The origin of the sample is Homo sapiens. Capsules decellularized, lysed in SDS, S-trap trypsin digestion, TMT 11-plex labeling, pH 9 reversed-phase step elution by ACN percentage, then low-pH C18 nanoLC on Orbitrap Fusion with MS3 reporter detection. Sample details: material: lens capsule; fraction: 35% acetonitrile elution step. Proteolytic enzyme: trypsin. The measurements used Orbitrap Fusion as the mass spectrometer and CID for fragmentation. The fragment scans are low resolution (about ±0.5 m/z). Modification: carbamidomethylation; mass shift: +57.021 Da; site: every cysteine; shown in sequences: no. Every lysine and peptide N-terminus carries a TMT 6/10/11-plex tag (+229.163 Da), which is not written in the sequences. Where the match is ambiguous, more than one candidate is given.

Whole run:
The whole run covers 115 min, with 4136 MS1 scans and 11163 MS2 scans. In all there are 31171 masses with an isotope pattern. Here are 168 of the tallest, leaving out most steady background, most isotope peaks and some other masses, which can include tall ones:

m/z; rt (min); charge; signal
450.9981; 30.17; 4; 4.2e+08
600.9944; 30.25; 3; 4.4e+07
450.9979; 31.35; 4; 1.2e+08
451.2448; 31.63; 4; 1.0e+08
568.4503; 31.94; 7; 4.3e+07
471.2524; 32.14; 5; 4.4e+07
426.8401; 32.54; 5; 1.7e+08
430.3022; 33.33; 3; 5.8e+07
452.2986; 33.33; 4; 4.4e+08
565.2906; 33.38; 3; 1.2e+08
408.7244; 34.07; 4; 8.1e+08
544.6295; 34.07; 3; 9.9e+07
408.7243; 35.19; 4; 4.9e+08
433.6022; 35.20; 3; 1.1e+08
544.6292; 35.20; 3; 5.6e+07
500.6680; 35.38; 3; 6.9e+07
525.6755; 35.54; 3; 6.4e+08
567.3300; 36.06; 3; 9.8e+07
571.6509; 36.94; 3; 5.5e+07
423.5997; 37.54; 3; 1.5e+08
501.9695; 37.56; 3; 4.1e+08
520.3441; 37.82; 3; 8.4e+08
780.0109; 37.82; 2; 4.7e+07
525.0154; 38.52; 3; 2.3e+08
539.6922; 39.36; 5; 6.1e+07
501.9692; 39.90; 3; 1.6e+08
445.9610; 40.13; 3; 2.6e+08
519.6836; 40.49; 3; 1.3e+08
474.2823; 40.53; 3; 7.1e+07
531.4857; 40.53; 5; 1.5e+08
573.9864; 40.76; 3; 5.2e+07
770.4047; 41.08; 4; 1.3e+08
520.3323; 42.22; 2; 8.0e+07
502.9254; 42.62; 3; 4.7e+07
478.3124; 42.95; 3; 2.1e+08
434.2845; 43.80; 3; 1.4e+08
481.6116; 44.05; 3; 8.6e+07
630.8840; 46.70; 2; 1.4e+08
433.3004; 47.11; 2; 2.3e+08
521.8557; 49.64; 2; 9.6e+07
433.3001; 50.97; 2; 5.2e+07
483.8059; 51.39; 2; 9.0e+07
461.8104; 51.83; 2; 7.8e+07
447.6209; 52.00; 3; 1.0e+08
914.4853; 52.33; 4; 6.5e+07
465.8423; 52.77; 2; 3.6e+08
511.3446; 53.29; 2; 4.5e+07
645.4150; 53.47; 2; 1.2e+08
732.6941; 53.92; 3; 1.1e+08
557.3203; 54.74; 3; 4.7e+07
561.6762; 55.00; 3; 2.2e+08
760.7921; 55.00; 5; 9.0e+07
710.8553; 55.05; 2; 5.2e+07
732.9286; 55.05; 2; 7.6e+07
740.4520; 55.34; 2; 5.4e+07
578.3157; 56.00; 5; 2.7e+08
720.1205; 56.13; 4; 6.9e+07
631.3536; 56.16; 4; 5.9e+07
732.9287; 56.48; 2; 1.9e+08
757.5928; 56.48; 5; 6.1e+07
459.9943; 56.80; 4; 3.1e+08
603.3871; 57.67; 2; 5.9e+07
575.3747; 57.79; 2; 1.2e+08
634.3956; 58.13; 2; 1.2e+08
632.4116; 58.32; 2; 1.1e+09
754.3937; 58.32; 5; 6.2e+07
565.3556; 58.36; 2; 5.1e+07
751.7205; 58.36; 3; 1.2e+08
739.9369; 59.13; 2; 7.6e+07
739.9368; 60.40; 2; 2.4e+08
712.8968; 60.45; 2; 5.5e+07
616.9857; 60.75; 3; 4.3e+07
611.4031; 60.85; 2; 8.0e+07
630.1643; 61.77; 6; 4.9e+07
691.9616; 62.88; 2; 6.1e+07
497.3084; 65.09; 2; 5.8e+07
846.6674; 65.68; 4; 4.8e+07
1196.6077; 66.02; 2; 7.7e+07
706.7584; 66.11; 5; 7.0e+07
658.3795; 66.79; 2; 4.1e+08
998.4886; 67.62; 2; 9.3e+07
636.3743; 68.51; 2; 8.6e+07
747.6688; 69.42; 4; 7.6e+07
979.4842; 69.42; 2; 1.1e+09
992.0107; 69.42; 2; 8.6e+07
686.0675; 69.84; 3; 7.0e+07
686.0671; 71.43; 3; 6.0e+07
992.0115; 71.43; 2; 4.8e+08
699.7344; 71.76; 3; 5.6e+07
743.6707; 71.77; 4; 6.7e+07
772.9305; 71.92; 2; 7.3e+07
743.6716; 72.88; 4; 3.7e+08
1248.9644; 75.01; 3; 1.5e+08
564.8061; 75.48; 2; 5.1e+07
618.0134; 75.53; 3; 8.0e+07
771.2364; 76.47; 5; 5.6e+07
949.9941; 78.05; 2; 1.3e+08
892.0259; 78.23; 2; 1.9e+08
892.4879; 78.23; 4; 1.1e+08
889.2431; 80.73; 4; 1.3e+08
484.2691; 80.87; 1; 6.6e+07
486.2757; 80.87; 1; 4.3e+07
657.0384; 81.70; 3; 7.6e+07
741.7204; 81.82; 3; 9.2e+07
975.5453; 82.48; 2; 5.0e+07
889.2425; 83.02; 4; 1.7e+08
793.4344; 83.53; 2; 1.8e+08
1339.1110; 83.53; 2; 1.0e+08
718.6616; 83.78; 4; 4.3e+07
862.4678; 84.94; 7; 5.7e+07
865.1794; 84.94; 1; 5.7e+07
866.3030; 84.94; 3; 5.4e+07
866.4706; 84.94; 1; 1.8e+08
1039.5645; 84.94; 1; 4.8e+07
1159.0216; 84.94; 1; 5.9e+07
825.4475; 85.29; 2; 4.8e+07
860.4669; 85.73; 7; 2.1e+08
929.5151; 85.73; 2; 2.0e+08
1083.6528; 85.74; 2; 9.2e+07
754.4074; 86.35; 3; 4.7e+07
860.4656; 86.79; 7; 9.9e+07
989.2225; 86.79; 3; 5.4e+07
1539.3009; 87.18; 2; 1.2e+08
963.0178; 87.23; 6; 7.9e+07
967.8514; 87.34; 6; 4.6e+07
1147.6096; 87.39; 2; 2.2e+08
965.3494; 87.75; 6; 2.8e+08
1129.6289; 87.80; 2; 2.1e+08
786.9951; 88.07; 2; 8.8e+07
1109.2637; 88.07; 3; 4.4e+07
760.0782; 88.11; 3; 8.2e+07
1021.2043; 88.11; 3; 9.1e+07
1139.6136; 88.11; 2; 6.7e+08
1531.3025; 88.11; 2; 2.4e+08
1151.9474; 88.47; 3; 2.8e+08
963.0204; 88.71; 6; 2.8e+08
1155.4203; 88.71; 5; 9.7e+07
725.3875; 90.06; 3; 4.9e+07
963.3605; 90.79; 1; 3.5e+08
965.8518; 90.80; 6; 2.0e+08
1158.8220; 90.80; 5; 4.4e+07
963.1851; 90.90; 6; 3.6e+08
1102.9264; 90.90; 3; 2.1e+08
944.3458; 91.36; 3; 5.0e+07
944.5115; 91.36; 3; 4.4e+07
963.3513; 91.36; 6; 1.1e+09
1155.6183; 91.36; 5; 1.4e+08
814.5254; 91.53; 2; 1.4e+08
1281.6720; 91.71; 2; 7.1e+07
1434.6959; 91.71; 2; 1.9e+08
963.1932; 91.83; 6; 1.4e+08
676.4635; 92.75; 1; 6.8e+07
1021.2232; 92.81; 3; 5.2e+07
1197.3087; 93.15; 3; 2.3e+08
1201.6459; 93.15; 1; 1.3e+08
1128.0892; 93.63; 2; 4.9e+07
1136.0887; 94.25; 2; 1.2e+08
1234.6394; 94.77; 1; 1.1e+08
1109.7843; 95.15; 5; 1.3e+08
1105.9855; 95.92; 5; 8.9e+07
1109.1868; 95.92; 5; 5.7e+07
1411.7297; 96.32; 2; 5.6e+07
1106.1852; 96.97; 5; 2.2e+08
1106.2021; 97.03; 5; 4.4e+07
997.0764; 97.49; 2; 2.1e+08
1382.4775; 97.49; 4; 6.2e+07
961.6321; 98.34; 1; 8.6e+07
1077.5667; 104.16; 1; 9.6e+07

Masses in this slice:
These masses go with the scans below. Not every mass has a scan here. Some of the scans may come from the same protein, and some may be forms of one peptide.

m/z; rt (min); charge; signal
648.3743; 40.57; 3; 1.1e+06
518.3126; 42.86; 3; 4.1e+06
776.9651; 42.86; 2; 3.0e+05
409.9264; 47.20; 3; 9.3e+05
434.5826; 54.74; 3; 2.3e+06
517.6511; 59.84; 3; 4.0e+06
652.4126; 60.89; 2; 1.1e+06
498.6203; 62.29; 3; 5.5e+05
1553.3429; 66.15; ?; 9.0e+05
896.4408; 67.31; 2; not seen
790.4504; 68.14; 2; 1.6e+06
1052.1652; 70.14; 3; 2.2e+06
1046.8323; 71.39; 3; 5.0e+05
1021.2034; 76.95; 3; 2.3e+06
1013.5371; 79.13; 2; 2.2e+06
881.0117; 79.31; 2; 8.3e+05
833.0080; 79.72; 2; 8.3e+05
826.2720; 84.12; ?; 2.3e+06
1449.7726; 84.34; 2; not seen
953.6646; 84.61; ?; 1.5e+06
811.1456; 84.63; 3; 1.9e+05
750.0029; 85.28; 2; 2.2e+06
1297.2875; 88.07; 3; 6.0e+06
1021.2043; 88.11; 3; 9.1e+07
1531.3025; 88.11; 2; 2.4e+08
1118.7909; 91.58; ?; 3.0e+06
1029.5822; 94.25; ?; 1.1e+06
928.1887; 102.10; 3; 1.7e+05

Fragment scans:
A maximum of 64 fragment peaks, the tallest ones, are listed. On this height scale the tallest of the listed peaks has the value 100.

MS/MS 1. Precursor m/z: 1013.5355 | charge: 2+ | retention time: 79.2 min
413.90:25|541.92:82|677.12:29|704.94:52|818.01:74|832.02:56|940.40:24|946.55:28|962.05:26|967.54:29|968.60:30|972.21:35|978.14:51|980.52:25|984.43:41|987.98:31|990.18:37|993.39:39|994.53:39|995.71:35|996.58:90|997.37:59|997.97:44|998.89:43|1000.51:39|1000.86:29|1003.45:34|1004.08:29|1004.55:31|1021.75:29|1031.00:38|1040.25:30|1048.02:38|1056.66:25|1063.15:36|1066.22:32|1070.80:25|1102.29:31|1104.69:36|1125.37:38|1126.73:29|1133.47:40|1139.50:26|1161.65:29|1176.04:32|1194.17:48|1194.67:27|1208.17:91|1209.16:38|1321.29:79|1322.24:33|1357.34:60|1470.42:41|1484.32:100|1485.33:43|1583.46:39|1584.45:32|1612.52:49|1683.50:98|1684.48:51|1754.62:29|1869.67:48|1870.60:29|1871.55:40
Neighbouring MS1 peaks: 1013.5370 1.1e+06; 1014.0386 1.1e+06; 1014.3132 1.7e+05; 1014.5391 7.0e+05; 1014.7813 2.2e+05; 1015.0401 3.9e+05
Proposed sequence: LAQYLCSEYLLGNPR
Confidence: firm, 99%
Peak identities: [(832.02, "y7"), (1208.17, "y10"), (1321.29, "y11"), (1484.32, "y12"), (1612.52, "y13"), (1683.50, "y14"), (413.90, "b2"), (541.92, "b3"), (704.94, "b4"), (818.01, "b5"), (978.14, "b6"), (1194.17, "b8"), (1357.34, "b9"), (1470.42, "b10"), (1583.46, "b11"), (1754.62, "b13"), (677.12, "a4"), (1004.08, "precursor-H2O²⁺"), (1209.16, "y10 iso1"), (1322.24, "y11 iso1"), (1485.33, "y12 iso1"), (1584.45, "b11 iso1"), (1684.48, "y14 iso1")]

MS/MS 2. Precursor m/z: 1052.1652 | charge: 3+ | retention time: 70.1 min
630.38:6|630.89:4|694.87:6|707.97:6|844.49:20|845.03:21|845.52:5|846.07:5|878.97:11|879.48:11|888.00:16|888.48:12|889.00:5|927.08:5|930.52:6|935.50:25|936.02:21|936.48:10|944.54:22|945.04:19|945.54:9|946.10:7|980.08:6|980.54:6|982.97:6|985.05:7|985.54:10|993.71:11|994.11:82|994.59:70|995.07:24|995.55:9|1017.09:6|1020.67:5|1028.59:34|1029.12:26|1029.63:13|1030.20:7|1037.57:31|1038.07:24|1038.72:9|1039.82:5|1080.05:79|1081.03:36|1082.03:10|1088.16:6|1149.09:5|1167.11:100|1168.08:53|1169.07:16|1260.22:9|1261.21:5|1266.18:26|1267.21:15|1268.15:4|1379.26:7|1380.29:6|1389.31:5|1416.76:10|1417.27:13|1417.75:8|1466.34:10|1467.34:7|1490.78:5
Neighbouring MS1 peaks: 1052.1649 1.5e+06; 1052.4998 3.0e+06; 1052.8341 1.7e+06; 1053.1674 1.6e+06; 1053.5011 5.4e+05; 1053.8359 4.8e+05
Proposed sequence: SFLMHTAAGDEGGGQSLVSPGSCLEDFR
Confidence: firm, 99%
Peak identities: [(982.97, "y8"), (1080.05, "y9"), (1167.11, "y10"), (1266.18, "y11"), (1379.26, "y12"), (1466.34, "y13"), (707.97, "b4"), (845.03, "b5"), (1017.09, "b7"), (1088.16, "b8"), (1260.22, "b10"), (1389.31, "b11"), (844.49, "b15²⁺"), (888.00, "b16²⁺"), (944.54, "b17²⁺"), (994.11, "b18²⁺"), (1037.57, "b19²⁺"), (1417.27, "b26²⁺"), (1028.59, "b19-H2O²⁺"), (1081.03, "y9 iso1"), (1168.08, "y10 iso1"), (1261.21, "b10 iso1"), (1267.21, "y11 iso1"), (1380.29, "y12 iso1"), (1467.34, "y13 iso1")]

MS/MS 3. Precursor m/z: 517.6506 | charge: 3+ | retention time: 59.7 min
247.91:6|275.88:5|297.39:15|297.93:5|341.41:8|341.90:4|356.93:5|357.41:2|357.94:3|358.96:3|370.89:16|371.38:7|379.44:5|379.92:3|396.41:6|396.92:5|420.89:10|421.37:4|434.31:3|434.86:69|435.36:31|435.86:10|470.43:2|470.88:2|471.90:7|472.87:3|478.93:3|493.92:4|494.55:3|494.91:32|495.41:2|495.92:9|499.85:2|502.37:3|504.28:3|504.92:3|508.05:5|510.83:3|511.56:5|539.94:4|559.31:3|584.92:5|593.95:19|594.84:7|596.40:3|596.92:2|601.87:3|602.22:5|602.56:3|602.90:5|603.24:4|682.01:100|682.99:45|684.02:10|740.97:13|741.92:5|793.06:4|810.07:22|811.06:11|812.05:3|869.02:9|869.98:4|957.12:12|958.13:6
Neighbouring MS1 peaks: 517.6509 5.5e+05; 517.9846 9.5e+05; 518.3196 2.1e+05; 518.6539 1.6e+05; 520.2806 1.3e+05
Proposed sequence: GAHVFQPLLIAR
Confidence: good, 95%
Peak identities: [(358.96, "y3"), (471.90, "y4"), (584.92, "y5"), (682.01, "y6"), (341.41, "y6²⁺"), (810.07, "y7"), (957.12, "y8"), (478.93, "y8²⁺"), (494.91, "b3"), (593.95, "b4"), (297.39, "b4²⁺"), (740.97, "b5"), (370.89, "b5²⁺"), (869.02, "b6"), (434.86, "b6²⁺"), (539.94, "b8²⁺"), (594.84, "b4 iso1"), (682.99, "y6 iso1"), (741.92, "b5 iso1"), (811.06, "y7 iso1"), (869.98, "b6 iso1"), (958.13, "y8 iso1")]

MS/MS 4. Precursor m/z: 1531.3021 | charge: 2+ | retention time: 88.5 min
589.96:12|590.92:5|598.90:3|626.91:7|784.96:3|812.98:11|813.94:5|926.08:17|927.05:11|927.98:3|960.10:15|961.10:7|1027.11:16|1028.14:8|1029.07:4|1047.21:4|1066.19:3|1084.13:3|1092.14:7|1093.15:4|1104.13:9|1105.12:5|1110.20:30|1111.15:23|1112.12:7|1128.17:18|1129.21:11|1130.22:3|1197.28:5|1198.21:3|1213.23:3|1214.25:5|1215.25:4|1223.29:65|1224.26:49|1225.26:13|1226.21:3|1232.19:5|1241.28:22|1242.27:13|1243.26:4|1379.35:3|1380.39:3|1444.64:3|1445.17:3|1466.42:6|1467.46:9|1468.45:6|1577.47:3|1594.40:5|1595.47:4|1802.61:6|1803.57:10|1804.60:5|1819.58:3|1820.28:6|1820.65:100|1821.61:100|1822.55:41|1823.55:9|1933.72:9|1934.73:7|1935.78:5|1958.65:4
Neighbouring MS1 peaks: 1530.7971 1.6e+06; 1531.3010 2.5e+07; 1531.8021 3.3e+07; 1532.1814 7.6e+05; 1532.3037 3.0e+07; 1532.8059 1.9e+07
Proposed sequence: YSFWLTTIPEQSFQGSPSADTLK
Confidence: firm, 99%
Peak identities: [(589.96, "y3"), (960.10, "y7"), (1047.21, "y8"), (1104.13, "y9"), (1232.19, "y10"), (1379.35, "y11"), (1466.42, "y12"), (1594.40, "y13"), (1820.65, "y15"), (1933.72, "y16"), (626.91, "b3"), (812.98, "b4"), (926.08, "b5"), (1027.11, "b6"), (1128.17, "b7"), (1241.28, "b8"), (1467.46, "b10"), (1214.25, "y10-H2O"), (1802.61, "y15-H2O"), (1803.57, "y15-NH3"), (1110.20, "b7-H2O"), (1223.29, "b8-H2O"), (598.90, "a3"), (784.96, "a4"), (1213.23, "a8"), (590.92, "y3 iso1"), (813.94, "b4 iso1"), (927.05, "b5 iso1"), (961.10, "y7 iso1"), (1028.14, "b6 iso1"), (1105.12, "y9 iso1"), (1111.15, "b7-H2O iso1"), (1129.21, "b7 iso1"), (1224.26, "b8-H2O iso1"), (1242.27, "b8 iso1"), (1468.45, "b10 iso1"), (1804.60, "y15-NH3 iso1"), (1821.61, "y15 iso1"), (1934.73, "y16 iso1")]

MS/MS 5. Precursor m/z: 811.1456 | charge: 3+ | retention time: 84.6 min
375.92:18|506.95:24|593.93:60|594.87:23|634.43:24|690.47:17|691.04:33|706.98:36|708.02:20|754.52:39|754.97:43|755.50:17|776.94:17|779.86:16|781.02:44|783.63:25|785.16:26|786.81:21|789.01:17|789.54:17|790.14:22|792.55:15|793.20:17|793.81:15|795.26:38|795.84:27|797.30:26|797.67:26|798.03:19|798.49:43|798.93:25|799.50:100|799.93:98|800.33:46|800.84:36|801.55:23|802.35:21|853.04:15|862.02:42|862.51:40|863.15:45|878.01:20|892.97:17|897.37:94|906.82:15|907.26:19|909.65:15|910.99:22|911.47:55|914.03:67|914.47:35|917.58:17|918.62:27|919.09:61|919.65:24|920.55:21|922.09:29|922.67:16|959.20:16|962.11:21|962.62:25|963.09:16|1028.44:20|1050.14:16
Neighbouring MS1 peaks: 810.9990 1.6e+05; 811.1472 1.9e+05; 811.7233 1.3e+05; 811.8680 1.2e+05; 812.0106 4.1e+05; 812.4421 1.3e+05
Proposed sequence: RVLQGLEIELQSQLSMK via the M+1 peak
Confidence: firm, 99%
Peak identities: [(375.92, "y1"), (506.95, "y2"), (593.93, "y3"), (706.98, "y4"), (922.09, "y6"), (1050.14, "y7"), (634.43, "b9²⁺"), (691.04, "b10²⁺"), (754.97, "b11²⁺"), (798.49, "b12²⁺"), (862.02, "b13²⁺"), (919.09, "b14²⁺"), (962.62, "b15²⁺"), (594.87, "y3 iso1"), (708.02, "y4 iso1")]

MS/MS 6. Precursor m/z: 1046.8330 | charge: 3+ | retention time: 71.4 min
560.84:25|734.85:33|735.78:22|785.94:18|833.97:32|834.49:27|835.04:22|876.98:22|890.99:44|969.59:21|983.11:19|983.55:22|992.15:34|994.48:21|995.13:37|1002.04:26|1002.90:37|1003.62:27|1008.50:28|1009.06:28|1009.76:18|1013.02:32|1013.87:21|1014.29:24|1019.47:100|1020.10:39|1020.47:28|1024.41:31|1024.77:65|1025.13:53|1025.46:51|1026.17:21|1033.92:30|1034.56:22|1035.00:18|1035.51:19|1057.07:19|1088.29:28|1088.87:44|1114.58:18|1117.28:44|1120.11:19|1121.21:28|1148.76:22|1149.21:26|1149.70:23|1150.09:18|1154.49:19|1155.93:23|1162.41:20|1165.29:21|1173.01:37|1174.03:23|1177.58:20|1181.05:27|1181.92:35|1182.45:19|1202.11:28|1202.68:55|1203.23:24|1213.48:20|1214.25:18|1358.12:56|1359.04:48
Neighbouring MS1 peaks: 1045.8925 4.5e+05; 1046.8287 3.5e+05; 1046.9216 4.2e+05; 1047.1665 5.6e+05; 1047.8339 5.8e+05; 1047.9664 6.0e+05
Proposed sequence: RLDLTYSFLGSQGIGQCYDSSPCER
Confidence: good, 90%
Peak identities: [(560.84, "y4"), (734.85, "y6"), (1013.02, "y8"), (1173.01, "y9"), (1358.12, "y11"), (833.97, "b13²⁺"), (890.99, "b14²⁺"), (983.55, "b16²⁺"), (1202.68, "b19²⁺"), (1013.87, "y8 iso1"), (1174.03, "y9 iso1"), (1359.04, "y11 iso1")]

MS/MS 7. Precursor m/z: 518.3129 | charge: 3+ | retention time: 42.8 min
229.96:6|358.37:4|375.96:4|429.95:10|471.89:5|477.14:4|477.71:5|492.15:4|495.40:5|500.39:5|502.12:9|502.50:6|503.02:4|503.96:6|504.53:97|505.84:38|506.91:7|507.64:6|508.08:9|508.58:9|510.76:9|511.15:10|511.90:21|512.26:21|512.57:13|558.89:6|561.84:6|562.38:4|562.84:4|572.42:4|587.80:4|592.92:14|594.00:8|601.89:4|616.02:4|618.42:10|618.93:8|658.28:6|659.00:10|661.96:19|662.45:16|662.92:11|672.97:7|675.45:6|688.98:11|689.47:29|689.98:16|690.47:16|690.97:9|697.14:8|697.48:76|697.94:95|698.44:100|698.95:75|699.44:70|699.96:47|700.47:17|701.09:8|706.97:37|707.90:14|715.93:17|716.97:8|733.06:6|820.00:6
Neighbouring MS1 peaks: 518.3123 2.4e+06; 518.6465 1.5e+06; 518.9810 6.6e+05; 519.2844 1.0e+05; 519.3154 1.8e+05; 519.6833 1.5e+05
Proposed sequence: SLYNLGGSKR
Confidence: good, 90%
Peak identities: [(733.06, "y5"), (618.42, "y9²⁺"), (429.95, "b2"), (592.92, "b3"), (706.97, "b4"), (511.15, "b8²⁺"), (689.47, "b9²⁺"), (659.00, "y4-NH3"), (688.98, "b4-H2O"), (502.12, "b8-H2O²⁺"), (512.26, "precursor-H2O³⁺"), (707.90, "b4 iso1")]

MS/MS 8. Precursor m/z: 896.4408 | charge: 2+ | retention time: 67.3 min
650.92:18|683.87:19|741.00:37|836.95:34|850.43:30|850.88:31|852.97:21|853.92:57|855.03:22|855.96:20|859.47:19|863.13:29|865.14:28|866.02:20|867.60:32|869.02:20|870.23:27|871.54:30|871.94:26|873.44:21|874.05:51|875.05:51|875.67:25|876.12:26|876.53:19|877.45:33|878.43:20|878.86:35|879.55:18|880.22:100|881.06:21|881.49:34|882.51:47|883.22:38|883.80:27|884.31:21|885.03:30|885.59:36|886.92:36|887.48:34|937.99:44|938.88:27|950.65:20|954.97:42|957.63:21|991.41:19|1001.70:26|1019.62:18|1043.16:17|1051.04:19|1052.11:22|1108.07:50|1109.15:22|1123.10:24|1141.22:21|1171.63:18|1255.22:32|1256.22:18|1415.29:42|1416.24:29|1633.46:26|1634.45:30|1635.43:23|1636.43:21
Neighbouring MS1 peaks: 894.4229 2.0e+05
Proposed sequence: FCFGITSVCQSTR
Confidence: tentative, 50%
Could also be: something unlisted [tentative, 50%]
Peak identities: [(650.92, "y5"), (836.95, "y7"), (937.99, "y8"), (1051.04, "y9"), (1108.07, "y10"), (1255.22, "y11"), (1415.29, "y12"), (683.87, "b3"), (741.00, "b4"), (1141.22, "b8"), (1123.10, "b8-H2O"), (887.48, "precursor-H2O²⁺"), (938.88, "y8 iso1"), (1109.15, "y10 iso1"), (1256.22, "y11 iso1"), (1416.24, "y12 iso1")]

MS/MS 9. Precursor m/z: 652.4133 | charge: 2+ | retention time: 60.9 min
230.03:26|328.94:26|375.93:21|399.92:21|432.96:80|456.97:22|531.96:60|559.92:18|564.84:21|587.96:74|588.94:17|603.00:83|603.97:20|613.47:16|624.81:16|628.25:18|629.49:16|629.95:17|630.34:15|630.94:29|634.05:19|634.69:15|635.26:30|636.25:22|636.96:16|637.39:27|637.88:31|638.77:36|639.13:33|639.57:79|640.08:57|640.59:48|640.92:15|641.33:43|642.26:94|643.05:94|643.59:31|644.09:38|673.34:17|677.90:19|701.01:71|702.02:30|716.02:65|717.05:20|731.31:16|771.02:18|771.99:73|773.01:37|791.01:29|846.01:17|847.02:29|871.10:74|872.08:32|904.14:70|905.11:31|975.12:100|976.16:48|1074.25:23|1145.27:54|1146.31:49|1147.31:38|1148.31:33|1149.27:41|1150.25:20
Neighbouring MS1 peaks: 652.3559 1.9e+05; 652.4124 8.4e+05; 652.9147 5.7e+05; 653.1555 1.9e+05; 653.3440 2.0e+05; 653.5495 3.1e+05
Proposed sequence: VAGMLAVGK
Confidence: firm, 99%
Peak identities: [(375.93, "y1"), (432.96, "y2"), (531.96, "y3"), (603.00, "y4"), (716.02, "y5"), (904.14, "y7"), (975.12, "y8"), (328.94, "b1"), (399.92, "b2"), (456.97, "b3"), (587.96, "b4"), (701.01, "b5"), (771.99, "b6"), (871.10, "b7"), (559.92, "a4"), (643.05, "precursor-H2O²⁺"), (588.94, "b4 iso1"), (603.97, "y4 iso1"), (702.02, "b5 iso1"), (717.05, "y5 iso1"), (773.01, "b6 iso1"), (872.08, "b7 iso1"), (905.11, "y7 iso1"), (976.16, "y8 iso1")]

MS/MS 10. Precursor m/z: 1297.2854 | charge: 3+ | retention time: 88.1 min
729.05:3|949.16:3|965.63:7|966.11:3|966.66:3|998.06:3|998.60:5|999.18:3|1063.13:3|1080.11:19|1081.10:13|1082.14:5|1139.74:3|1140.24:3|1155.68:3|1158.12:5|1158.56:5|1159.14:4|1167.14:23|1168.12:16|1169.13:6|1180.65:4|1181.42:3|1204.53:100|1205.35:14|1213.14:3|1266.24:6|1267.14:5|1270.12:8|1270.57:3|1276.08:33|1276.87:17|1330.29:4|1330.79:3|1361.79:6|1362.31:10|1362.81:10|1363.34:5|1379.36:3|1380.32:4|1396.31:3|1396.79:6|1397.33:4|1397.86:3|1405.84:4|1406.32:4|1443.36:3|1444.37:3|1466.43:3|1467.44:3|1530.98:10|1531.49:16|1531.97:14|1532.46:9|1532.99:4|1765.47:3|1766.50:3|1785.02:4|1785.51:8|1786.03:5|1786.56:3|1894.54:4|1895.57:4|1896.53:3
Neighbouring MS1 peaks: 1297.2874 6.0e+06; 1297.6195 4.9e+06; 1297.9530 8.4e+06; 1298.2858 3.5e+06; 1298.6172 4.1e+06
Against scan 2, the neutral mass is about 735.36 Da heavier. The peaks in common include that scan's y9, y10, y11, y12 and y13. Moved by the same mass: scan 2's b4 to 1443.36 (b10 here).
Proposed sequence: SLWIGYSFLM(ox)HTAAGDEGGGQSLVSPGSCLEDFR
Confidence: good, 85%
Could also be: something unlisted [speculative, 15%]
Peak identities: [(1080.11, "y9"), (1167.14, "y10"), (1266.24, "y11"), (1379.36, "y12"), (1466.43, "y13"), (1765.47, "y17"), (1894.54, "y18"), (729.05, "b4"), (949.16, "b6"), (1443.36, "b10"), (966.11, "y8-NH3"), (1362.31, "b24²⁺ or y12-NH3"), (1081.10, "y9 iso1"), (1168.12, "y10 iso1"), (1267.14, "y11 iso1"), (1444.37, "b10 iso1"), (1467.44, "y13 iso1"), (1766.50, "y17 iso1"), (1895.57, "y18 iso1")]

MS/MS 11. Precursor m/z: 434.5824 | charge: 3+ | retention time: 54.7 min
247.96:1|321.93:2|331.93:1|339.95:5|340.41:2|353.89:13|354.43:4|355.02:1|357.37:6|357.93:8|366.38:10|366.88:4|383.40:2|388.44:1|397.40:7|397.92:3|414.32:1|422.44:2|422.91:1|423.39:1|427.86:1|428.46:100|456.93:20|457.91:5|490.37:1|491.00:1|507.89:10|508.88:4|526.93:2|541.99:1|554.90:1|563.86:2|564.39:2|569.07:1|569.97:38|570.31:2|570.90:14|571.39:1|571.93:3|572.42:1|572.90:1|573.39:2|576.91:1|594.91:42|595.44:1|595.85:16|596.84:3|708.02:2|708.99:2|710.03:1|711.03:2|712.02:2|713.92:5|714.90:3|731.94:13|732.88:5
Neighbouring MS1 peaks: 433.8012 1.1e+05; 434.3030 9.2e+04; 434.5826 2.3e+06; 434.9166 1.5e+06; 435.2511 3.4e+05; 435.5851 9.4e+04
Proposed sequence: QVLHSWFR
Confidence: firm, 98%
Peak identities: [(507.89, "y3"), (594.91, "y4"), (731.94, "y5"), (366.38, "y5²⁺"), (357.93, "b1"), (456.93, "b2"), (569.97, "b3"), (353.89, "b4²⁺"), (397.40, "b5²⁺"), (428.46, "precursor-H2O³⁺"), (457.91, "b2 iso1"), (508.88, "y3 iso1"), (732.88, "y5 iso1")]

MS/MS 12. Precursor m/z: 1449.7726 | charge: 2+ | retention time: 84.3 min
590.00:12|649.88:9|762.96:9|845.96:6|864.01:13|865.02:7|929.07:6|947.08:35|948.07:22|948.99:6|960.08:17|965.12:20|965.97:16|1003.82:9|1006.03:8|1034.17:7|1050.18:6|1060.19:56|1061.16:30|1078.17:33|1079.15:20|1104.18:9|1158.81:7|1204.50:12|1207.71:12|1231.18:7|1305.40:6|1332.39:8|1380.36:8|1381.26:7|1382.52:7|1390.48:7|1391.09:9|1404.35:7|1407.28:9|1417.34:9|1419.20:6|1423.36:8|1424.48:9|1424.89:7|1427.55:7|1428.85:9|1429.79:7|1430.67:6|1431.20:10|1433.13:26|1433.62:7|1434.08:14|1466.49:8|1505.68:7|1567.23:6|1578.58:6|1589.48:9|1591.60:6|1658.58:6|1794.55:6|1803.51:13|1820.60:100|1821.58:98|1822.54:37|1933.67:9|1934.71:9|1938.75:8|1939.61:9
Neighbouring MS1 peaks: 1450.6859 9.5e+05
Compared with scan 4, the neutral mass is about 163.06 Da lighter. The peaks in common include scan 4's y3, y7, y9, y12, y15 and y16. Moved by the same mass: scan 4's b4 to 649.88 (b3 here), b5 to 762.96 (b4 here), b6 to 864.01 (b5 here), b7 to 965.12 (b6 here), b8 to 1078.17 (b7 here).
Proposed sequence: SFWLTTIPEQSFQGSPSADTLK
Confidence: tentative, 55%
Could also be: something unlisted [tentative, 45%]
Peak identities: [(590.00, "y3"), (960.08, "y7"), (1104.18, "y9"), (1466.49, "y12"), (1820.60, "y15"), (1933.67, "y16"), (649.88, "b3"), (762.96, "b4"), (864.01, "b5"), (965.12, "b6"), (1078.17, "b7"), (1794.55, "b13"), (1938.75, "b15"), (1803.51, "y15-NH3"), (947.08, "b6-H2O"), (1060.19, "b7-H2O"), (1050.18, "a7"), (1404.35, "a10"), (865.02, "b5 iso1"), (948.07, "b6-H2O iso1"), (1061.16, "b7-H2O iso1"), (1079.15, "b7 iso1"), (1821.58, "y15 iso1"), (1934.71, "y16 iso1"), (1939.61, "b15 iso1")]

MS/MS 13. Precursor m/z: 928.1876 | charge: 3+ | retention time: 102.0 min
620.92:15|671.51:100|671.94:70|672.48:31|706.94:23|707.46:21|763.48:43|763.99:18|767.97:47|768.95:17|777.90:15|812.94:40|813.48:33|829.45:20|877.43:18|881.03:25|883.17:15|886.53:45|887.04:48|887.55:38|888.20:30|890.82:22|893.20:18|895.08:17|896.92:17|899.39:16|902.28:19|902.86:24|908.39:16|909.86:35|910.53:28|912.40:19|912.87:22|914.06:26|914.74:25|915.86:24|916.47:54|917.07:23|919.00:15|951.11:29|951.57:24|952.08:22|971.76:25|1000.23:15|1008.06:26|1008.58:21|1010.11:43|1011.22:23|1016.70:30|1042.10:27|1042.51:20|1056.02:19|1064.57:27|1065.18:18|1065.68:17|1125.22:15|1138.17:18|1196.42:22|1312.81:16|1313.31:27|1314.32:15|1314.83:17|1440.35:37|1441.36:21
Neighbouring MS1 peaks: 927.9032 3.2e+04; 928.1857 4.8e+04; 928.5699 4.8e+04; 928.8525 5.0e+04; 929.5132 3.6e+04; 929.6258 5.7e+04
Proposed sequence: VELEAKVDALMDEINFMK
Confidence: firm, 99%
Peak identities: [(767.97, "y4"), (881.03, "y5"), (1010.11, "y6"), (1125.22, "y7"), (1440.35, "y10"), (1042.10, "y14²⁺"), (706.94, "b9²⁺"), (763.48, "b10²⁺"), (829.45, "b11²⁺"), (887.04, "b12²⁺"), (951.11, "b13²⁺"), (1008.06, "b14²⁺"), (1138.17, "b16²⁺"), (671.51, "b8²⁺ or y13³⁺"), (768.95, "y4 iso1"), (1011.22, "y6 iso1"), (1441.36, "y10 iso1")]

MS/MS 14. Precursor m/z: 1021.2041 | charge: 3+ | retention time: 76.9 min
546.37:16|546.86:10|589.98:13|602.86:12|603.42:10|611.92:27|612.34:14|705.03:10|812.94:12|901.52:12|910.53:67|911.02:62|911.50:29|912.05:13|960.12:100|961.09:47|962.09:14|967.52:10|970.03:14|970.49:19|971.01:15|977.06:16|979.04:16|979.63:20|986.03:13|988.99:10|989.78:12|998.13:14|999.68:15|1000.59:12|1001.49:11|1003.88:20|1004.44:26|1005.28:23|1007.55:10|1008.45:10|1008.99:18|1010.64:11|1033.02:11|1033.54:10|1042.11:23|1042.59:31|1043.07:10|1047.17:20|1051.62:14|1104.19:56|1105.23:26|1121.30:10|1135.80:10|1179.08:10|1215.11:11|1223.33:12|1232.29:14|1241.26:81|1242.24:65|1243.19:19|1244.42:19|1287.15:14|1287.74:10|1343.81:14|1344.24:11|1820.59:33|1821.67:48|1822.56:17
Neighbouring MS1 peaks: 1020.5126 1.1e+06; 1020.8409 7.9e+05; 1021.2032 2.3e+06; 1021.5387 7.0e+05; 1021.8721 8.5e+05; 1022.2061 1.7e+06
The same neutral mass as scan 4, at another charge, but 12 min earlier. Shared peaks include that scan's b4, b8, y3, y7, y8, y9, y10 and y15.
Proposed sequence: YSFWLTTIPEQSFQGSPSADTLK
Confidence: good, 90%
Peak identities: [(589.98, "y3"), (705.03, "y4"), (960.12, "y7"), (1047.17, "y8"), (1104.19, "y9"), (1232.29, "y10"), (1820.59, "y15"), (910.53, "y15²⁺"), (967.52, "y16²⁺"), (812.94, "b4"), (1241.26, "b8"), (979.63, "b14²⁺"), (1007.55, "b15²⁺"), (1051.62, "b16²⁺"), (1179.08, "b19²⁺"), (1287.15, "b21²⁺"), (1343.81, "b22²⁺"), (1223.33, "b8-H2O"), (1042.59, "b16-H2O²⁺"), (961.09, "y7 iso1"), (1105.23, "y9 iso1"), (1242.24, "b8 iso1")]

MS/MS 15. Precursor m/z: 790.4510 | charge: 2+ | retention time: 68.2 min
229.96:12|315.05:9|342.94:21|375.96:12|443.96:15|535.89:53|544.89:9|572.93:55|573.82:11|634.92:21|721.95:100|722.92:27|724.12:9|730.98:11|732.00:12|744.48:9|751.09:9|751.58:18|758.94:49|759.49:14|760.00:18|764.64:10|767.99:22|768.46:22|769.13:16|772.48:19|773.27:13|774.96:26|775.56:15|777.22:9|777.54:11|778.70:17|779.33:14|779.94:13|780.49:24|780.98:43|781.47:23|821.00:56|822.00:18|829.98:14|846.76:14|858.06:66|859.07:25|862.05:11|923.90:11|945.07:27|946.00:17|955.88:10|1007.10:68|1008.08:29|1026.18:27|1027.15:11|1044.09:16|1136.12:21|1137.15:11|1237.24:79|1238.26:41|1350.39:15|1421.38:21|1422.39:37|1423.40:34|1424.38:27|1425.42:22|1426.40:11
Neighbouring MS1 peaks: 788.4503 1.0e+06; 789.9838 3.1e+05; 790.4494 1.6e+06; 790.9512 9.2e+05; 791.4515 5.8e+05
Proposed sequence: ITEWVSVCK
Confidence: firm, 99%
Peak identities: [(375.96, "y1"), (535.89, "y2"), (634.92, "y3"), (721.95, "y4"), (821.00, "y5"), (1007.10, "y6"), (1136.12, "y7"), (1237.24, "y8"), (342.94, "b1"), (443.96, "b2"), (572.93, "b3"), (758.94, "b4"), (858.06, "b5"), (945.07, "b6"), (1026.18, "b7-H2O"), (315.05, "a1"), (544.89, "a3"), (780.98, "precursor-H2O²⁺"), (573.82, "b3 iso1"), (722.92, "y4 iso1"), (822.00, "y5 iso1"), (859.07, "b5 iso1"), (946.00, "b6 iso1"), (1008.08, "y6 iso1"), (1027.15, "b7-H2O iso1"), (1137.15, "y7 iso1"), (1238.26, "y8 iso1")]

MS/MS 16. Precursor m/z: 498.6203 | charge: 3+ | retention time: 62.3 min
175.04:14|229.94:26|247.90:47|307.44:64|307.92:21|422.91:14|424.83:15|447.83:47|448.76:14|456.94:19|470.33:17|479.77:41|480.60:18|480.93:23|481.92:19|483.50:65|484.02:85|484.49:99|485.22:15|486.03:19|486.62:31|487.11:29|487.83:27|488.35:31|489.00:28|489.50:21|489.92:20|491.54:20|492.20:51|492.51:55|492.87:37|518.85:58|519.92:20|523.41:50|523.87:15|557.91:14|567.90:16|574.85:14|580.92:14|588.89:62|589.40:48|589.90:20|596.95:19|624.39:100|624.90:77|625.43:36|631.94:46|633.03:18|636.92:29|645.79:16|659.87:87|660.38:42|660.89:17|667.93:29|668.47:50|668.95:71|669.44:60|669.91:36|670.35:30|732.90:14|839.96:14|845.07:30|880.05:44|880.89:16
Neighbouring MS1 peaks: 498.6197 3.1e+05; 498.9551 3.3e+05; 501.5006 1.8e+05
Proposed sequence: LRDFTLAMAAR
Confidence: firm, 99%
Peak identities: [(447.83, "y4"), (518.85, "y5"), (631.94, "y6"), (732.90, "y7"), (880.05, "y8"), (307.44, "b3²⁺"), (488.35, "b6²⁺"), (523.41, "b7²⁺"), (588.89, "b8²⁺"), (624.39, "b9²⁺"), (660.38, "b10²⁺"), (596.95, "b3-NH3"), (492.51, "precursor-H2O³⁺"), (448.76, "y4 iso1"), (519.92, "y5 iso1"), (633.03, "y6 iso1"), (880.89, "y8 iso1")]

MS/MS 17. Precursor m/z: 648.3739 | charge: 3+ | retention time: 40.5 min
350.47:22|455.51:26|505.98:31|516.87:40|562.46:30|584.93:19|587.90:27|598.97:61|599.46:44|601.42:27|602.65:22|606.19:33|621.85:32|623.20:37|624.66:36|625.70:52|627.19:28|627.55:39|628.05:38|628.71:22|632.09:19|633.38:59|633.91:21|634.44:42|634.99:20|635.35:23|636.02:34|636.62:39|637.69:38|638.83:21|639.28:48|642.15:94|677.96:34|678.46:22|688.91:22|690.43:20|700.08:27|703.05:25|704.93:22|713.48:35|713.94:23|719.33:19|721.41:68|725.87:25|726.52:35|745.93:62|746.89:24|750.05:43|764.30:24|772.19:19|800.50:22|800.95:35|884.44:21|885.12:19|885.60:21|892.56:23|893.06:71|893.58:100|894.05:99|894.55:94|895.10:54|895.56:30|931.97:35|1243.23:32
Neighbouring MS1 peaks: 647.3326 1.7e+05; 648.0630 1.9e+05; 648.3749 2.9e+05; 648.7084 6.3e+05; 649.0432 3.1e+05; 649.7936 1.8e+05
Proposed sequence: LKPLTGEGTAGGGGGGR
Confidence: firm, 99%
Peak identities: [(800.95, "y16²⁺"), (599.46, "b7²⁺"), (628.05, "b8²⁺"), (678.46, "b9²⁺"), (713.94, "b10²⁺"), (885.12, "b16²⁺"), (892.56, "b4-H2O"), (704.93, "b10-H2O²⁺")]

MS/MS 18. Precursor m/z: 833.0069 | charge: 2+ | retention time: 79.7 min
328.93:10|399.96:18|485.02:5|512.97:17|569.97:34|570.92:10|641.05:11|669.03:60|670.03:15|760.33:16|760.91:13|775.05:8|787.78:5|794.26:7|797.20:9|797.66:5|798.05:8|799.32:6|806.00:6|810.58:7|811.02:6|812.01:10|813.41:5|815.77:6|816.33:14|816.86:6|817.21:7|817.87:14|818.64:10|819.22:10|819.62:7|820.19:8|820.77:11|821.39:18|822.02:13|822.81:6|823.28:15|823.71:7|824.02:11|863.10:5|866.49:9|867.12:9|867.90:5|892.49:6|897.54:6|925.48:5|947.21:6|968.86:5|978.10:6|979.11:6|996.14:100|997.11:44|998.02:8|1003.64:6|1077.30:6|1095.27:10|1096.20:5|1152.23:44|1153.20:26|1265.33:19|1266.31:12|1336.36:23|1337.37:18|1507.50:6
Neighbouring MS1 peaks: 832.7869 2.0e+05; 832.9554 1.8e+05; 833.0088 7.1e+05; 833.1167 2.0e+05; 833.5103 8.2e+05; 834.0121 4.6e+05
Proposed sequence: VAIGVPTPIINWR
Confidence: firm, 98%
Peak identities: [(996.14, "y8"), (1095.27, "y9"), (1152.23, "y10"), (1265.33, "y11"), (1336.36, "y12"), (328.93, "b1"), (399.96, "b2"), (512.97, "b3"), (569.97, "b4"), (669.03, "b5"), (867.12, "b7"), (978.10, "y8-H2O"), (947.21, "b8-NH3"), (485.02, "a3"), (641.05, "a5"), (823.71, "precursor-H2O²⁺"), (670.03, "b5 iso1"), (997.11, "y8 iso1"), (1096.20, "y9 iso1"), (1153.20, "y10 iso1"), (1266.31, "y11 iso1"), (1337.37, "y12 iso1")]

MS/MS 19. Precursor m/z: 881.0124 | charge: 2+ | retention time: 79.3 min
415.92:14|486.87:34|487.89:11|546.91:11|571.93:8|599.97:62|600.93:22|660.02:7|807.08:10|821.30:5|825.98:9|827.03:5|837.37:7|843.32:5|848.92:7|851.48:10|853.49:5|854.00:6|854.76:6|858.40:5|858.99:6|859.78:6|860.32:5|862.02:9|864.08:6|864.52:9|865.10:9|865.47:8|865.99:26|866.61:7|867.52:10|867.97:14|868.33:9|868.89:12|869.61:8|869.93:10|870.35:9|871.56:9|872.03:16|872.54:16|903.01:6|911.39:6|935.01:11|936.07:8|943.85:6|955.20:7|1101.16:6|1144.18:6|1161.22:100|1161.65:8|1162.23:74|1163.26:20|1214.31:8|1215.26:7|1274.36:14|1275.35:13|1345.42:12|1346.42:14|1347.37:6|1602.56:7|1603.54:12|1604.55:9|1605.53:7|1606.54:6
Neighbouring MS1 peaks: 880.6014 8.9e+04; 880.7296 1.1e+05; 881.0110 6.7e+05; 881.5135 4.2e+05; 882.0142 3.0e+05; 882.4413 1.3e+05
Proposed sequence: WALPEQFLGNK
Confidence: good, 95%
Peak identities: [(546.91, "y3"), (660.02, "y4"), (807.08, "y5"), (1161.22, "y8"), (1274.36, "y9"), (1345.42, "y10"), (415.92, "b1"), (486.87, "b2"), (599.97, "b3"), (825.98, "b5"), (1101.16, "b7"), (1214.31, "b8"), (1144.18, "y8-NH3"), (571.93, "a3 or y8-H2O²⁺"), (487.89, "b2 iso1"), (600.93, "b3 iso1"), (827.03, "b5 iso1"), (1215.26, "b8 iso1"), (1275.35, "y9 iso1")]

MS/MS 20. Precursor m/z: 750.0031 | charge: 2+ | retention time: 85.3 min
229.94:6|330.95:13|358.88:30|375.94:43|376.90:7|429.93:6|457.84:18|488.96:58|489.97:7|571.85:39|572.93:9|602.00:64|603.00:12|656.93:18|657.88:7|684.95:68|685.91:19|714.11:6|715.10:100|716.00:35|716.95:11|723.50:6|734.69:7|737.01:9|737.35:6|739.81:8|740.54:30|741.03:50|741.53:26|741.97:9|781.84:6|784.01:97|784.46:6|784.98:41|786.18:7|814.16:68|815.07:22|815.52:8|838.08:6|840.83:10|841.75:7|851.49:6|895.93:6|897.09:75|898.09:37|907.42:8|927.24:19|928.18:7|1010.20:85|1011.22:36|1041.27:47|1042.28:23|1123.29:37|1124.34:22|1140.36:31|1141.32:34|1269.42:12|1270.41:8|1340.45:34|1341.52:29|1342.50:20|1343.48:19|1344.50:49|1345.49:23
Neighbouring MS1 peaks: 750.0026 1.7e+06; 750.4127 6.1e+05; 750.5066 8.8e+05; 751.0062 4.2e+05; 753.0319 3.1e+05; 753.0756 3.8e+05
Proposed sequence: EVNLVLLLK
Confidence: firm, 99%
Peak identities: [(375.94, "y1"), (488.96, "y2"), (602.00, "y3"), (715.10, "y4"), (814.16, "y5"), (927.24, "y6"), (1041.27, "y7"), (1140.36, "y8"), (358.88, "b1"), (457.84, "b2"), (571.85, "b3"), (684.95, "b4"), (784.01, "b5"), (897.09, "b6"), (1010.20, "b7"), (1123.29, "b8"), (330.95, "a1"), (429.93, "a2"), (740.54, "precursor-H2O²⁺"), (376.90, "y1 iso1"), (489.97, "y2 iso1"), (572.93, "b3 iso1"), (603.00, "y3 iso1"), (685.91, "b4 iso1"), (716.00, "y4 iso1"), (815.07, "y5 iso1"), (898.09, "b6 iso1"), (928.18, "y6 iso1"), (1011.22, "b7 iso1"), (1042.28, "y7 iso1"), (1124.34, "b8 iso1")]

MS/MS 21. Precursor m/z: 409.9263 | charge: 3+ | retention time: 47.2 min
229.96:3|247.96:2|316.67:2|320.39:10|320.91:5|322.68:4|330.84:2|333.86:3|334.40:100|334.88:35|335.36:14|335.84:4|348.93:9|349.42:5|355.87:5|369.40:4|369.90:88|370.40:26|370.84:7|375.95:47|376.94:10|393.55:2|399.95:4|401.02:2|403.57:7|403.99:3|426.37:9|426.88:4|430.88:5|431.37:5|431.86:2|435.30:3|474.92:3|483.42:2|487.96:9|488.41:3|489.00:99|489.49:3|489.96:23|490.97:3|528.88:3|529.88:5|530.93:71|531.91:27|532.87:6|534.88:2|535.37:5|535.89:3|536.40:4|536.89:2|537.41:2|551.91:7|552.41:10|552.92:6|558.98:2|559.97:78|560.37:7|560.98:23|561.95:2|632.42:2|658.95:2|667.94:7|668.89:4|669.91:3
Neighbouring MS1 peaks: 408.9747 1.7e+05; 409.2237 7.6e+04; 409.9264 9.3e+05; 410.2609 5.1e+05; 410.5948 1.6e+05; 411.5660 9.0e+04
Proposed sequence: GLMHALK
Confidence: fair, 80%
Could also be: something unlisted [speculative, 20%]
Peak identities: [(375.95, "y1"), (489.00, "y2"), (559.97, "y3"), (348.93, "y4²⁺"), (399.95, "b2"), (530.93, "b3"), (334.40, "b4²⁺"), (369.90, "b5²⁺"), (426.37, "b6²⁺"), (376.94, "y1 iso1"), (531.91, "b3 iso1")]

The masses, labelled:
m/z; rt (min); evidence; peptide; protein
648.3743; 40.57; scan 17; LKPLTGEGTAGGGGGGR; GDF11
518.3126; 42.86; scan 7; SLYNLGGSKR; KRT5 (or a close relative), a contaminant
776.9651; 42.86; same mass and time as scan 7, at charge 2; SLYNLGGSKR; KRT5 (or a close relative), a contaminant
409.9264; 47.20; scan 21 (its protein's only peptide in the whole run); GLMHALK (uncertain); TNFRSF11B, if the peptide is right (rests on one peptide)
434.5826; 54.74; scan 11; QVLHSWFR; GDF11
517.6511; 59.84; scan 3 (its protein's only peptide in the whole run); GAHVFQPLLIAR; LGI4 (rests on one peptide)
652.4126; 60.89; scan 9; VAGMLAVGK; TGM3
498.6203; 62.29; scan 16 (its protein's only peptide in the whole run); LRDFTLAMAAR; OLFML3 (rests on one peptide)
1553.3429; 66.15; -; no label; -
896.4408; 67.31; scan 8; FCFGITSVCQSTR (only a guess); HSPG2, if the peptide is right
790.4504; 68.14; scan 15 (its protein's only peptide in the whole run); ITEWVSVCK; WNT10A (rests on one peptide)
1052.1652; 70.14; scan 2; SFLMHTAAGDEGGGQSLVSPGSCLEDFR; COL4A2
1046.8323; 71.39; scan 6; RLDLTYSFLGSQGIGQCYDSSPCER; HSPG2
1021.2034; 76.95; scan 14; YSFWLTTIPEQSFQGSPSADTLK; COL4A2
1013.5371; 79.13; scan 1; LAQYLCSEYLLGNPR; CPZ
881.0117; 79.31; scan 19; WALPEQFLGNK; HSPG2
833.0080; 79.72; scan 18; VAIGVPTPIINWR; HSPG2
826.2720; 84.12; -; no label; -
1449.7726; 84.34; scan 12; SFWLTTIPEQSFQGSPSADTLK (uncertain); COL4A2, if the peptide is right
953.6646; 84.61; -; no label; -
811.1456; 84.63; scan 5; RVLQGLEIELQSQLSMK via the M+1 peak; KRT16 (or a close relative), a contaminant
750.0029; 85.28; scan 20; EVNLVLLLK; TGM3
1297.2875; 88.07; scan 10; SLWIGYSFLM(ox)HTAAGDEGGGQSLVSPGSCLEDFR; COL4A2
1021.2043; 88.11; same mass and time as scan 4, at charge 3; YSFWLTTIPEQSFQGSPSADTLK; COL4A2
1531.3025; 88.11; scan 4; YSFWLTTIPEQSFQGSPSADTLK; COL4A2
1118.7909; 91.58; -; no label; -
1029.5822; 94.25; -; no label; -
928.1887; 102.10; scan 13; VELEAKVDALMDEINFMK; KRT5 (or a close relative), a contaminant

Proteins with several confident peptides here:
- Scans 2, 4, 10 and 14: 3 peptides of Collagen alpha-2(IV) chain (COL4A2, P08572). These scans cover residues 1618-1651 and 1672-1694 of its 1712 residues. Scan 12 may belong here too.
- Scans 6, 18 and 19: 3 peptides of Basement membrane-specific heparan sulfate proteoglycan core protein (HSPG2, P98160). These scans cover residues 429-441, 596-606 and 4086-4110 of its 4391 residues. Scan 8 may belong here too.
- Scans 7 and 13: 2 peptides of Keratin, type II cytoskeletal 5 (KRT5, P13647), a common contaminant. These scans cover residues 64-73 and 287-304 of its 590 residues.
- Scans 9 and 20: 2 peptides of Protein-glutamine gamma-glutamyltransferase E (TGM3, Q08188). These scans cover residues 489-506 of its 693 residues.
- Scans 11 and 17: 2 peptides of Growth/differentiation factor 11 (GDF11, O95390). These scans cover residues 200-216 and 242-249 of its 407 residues.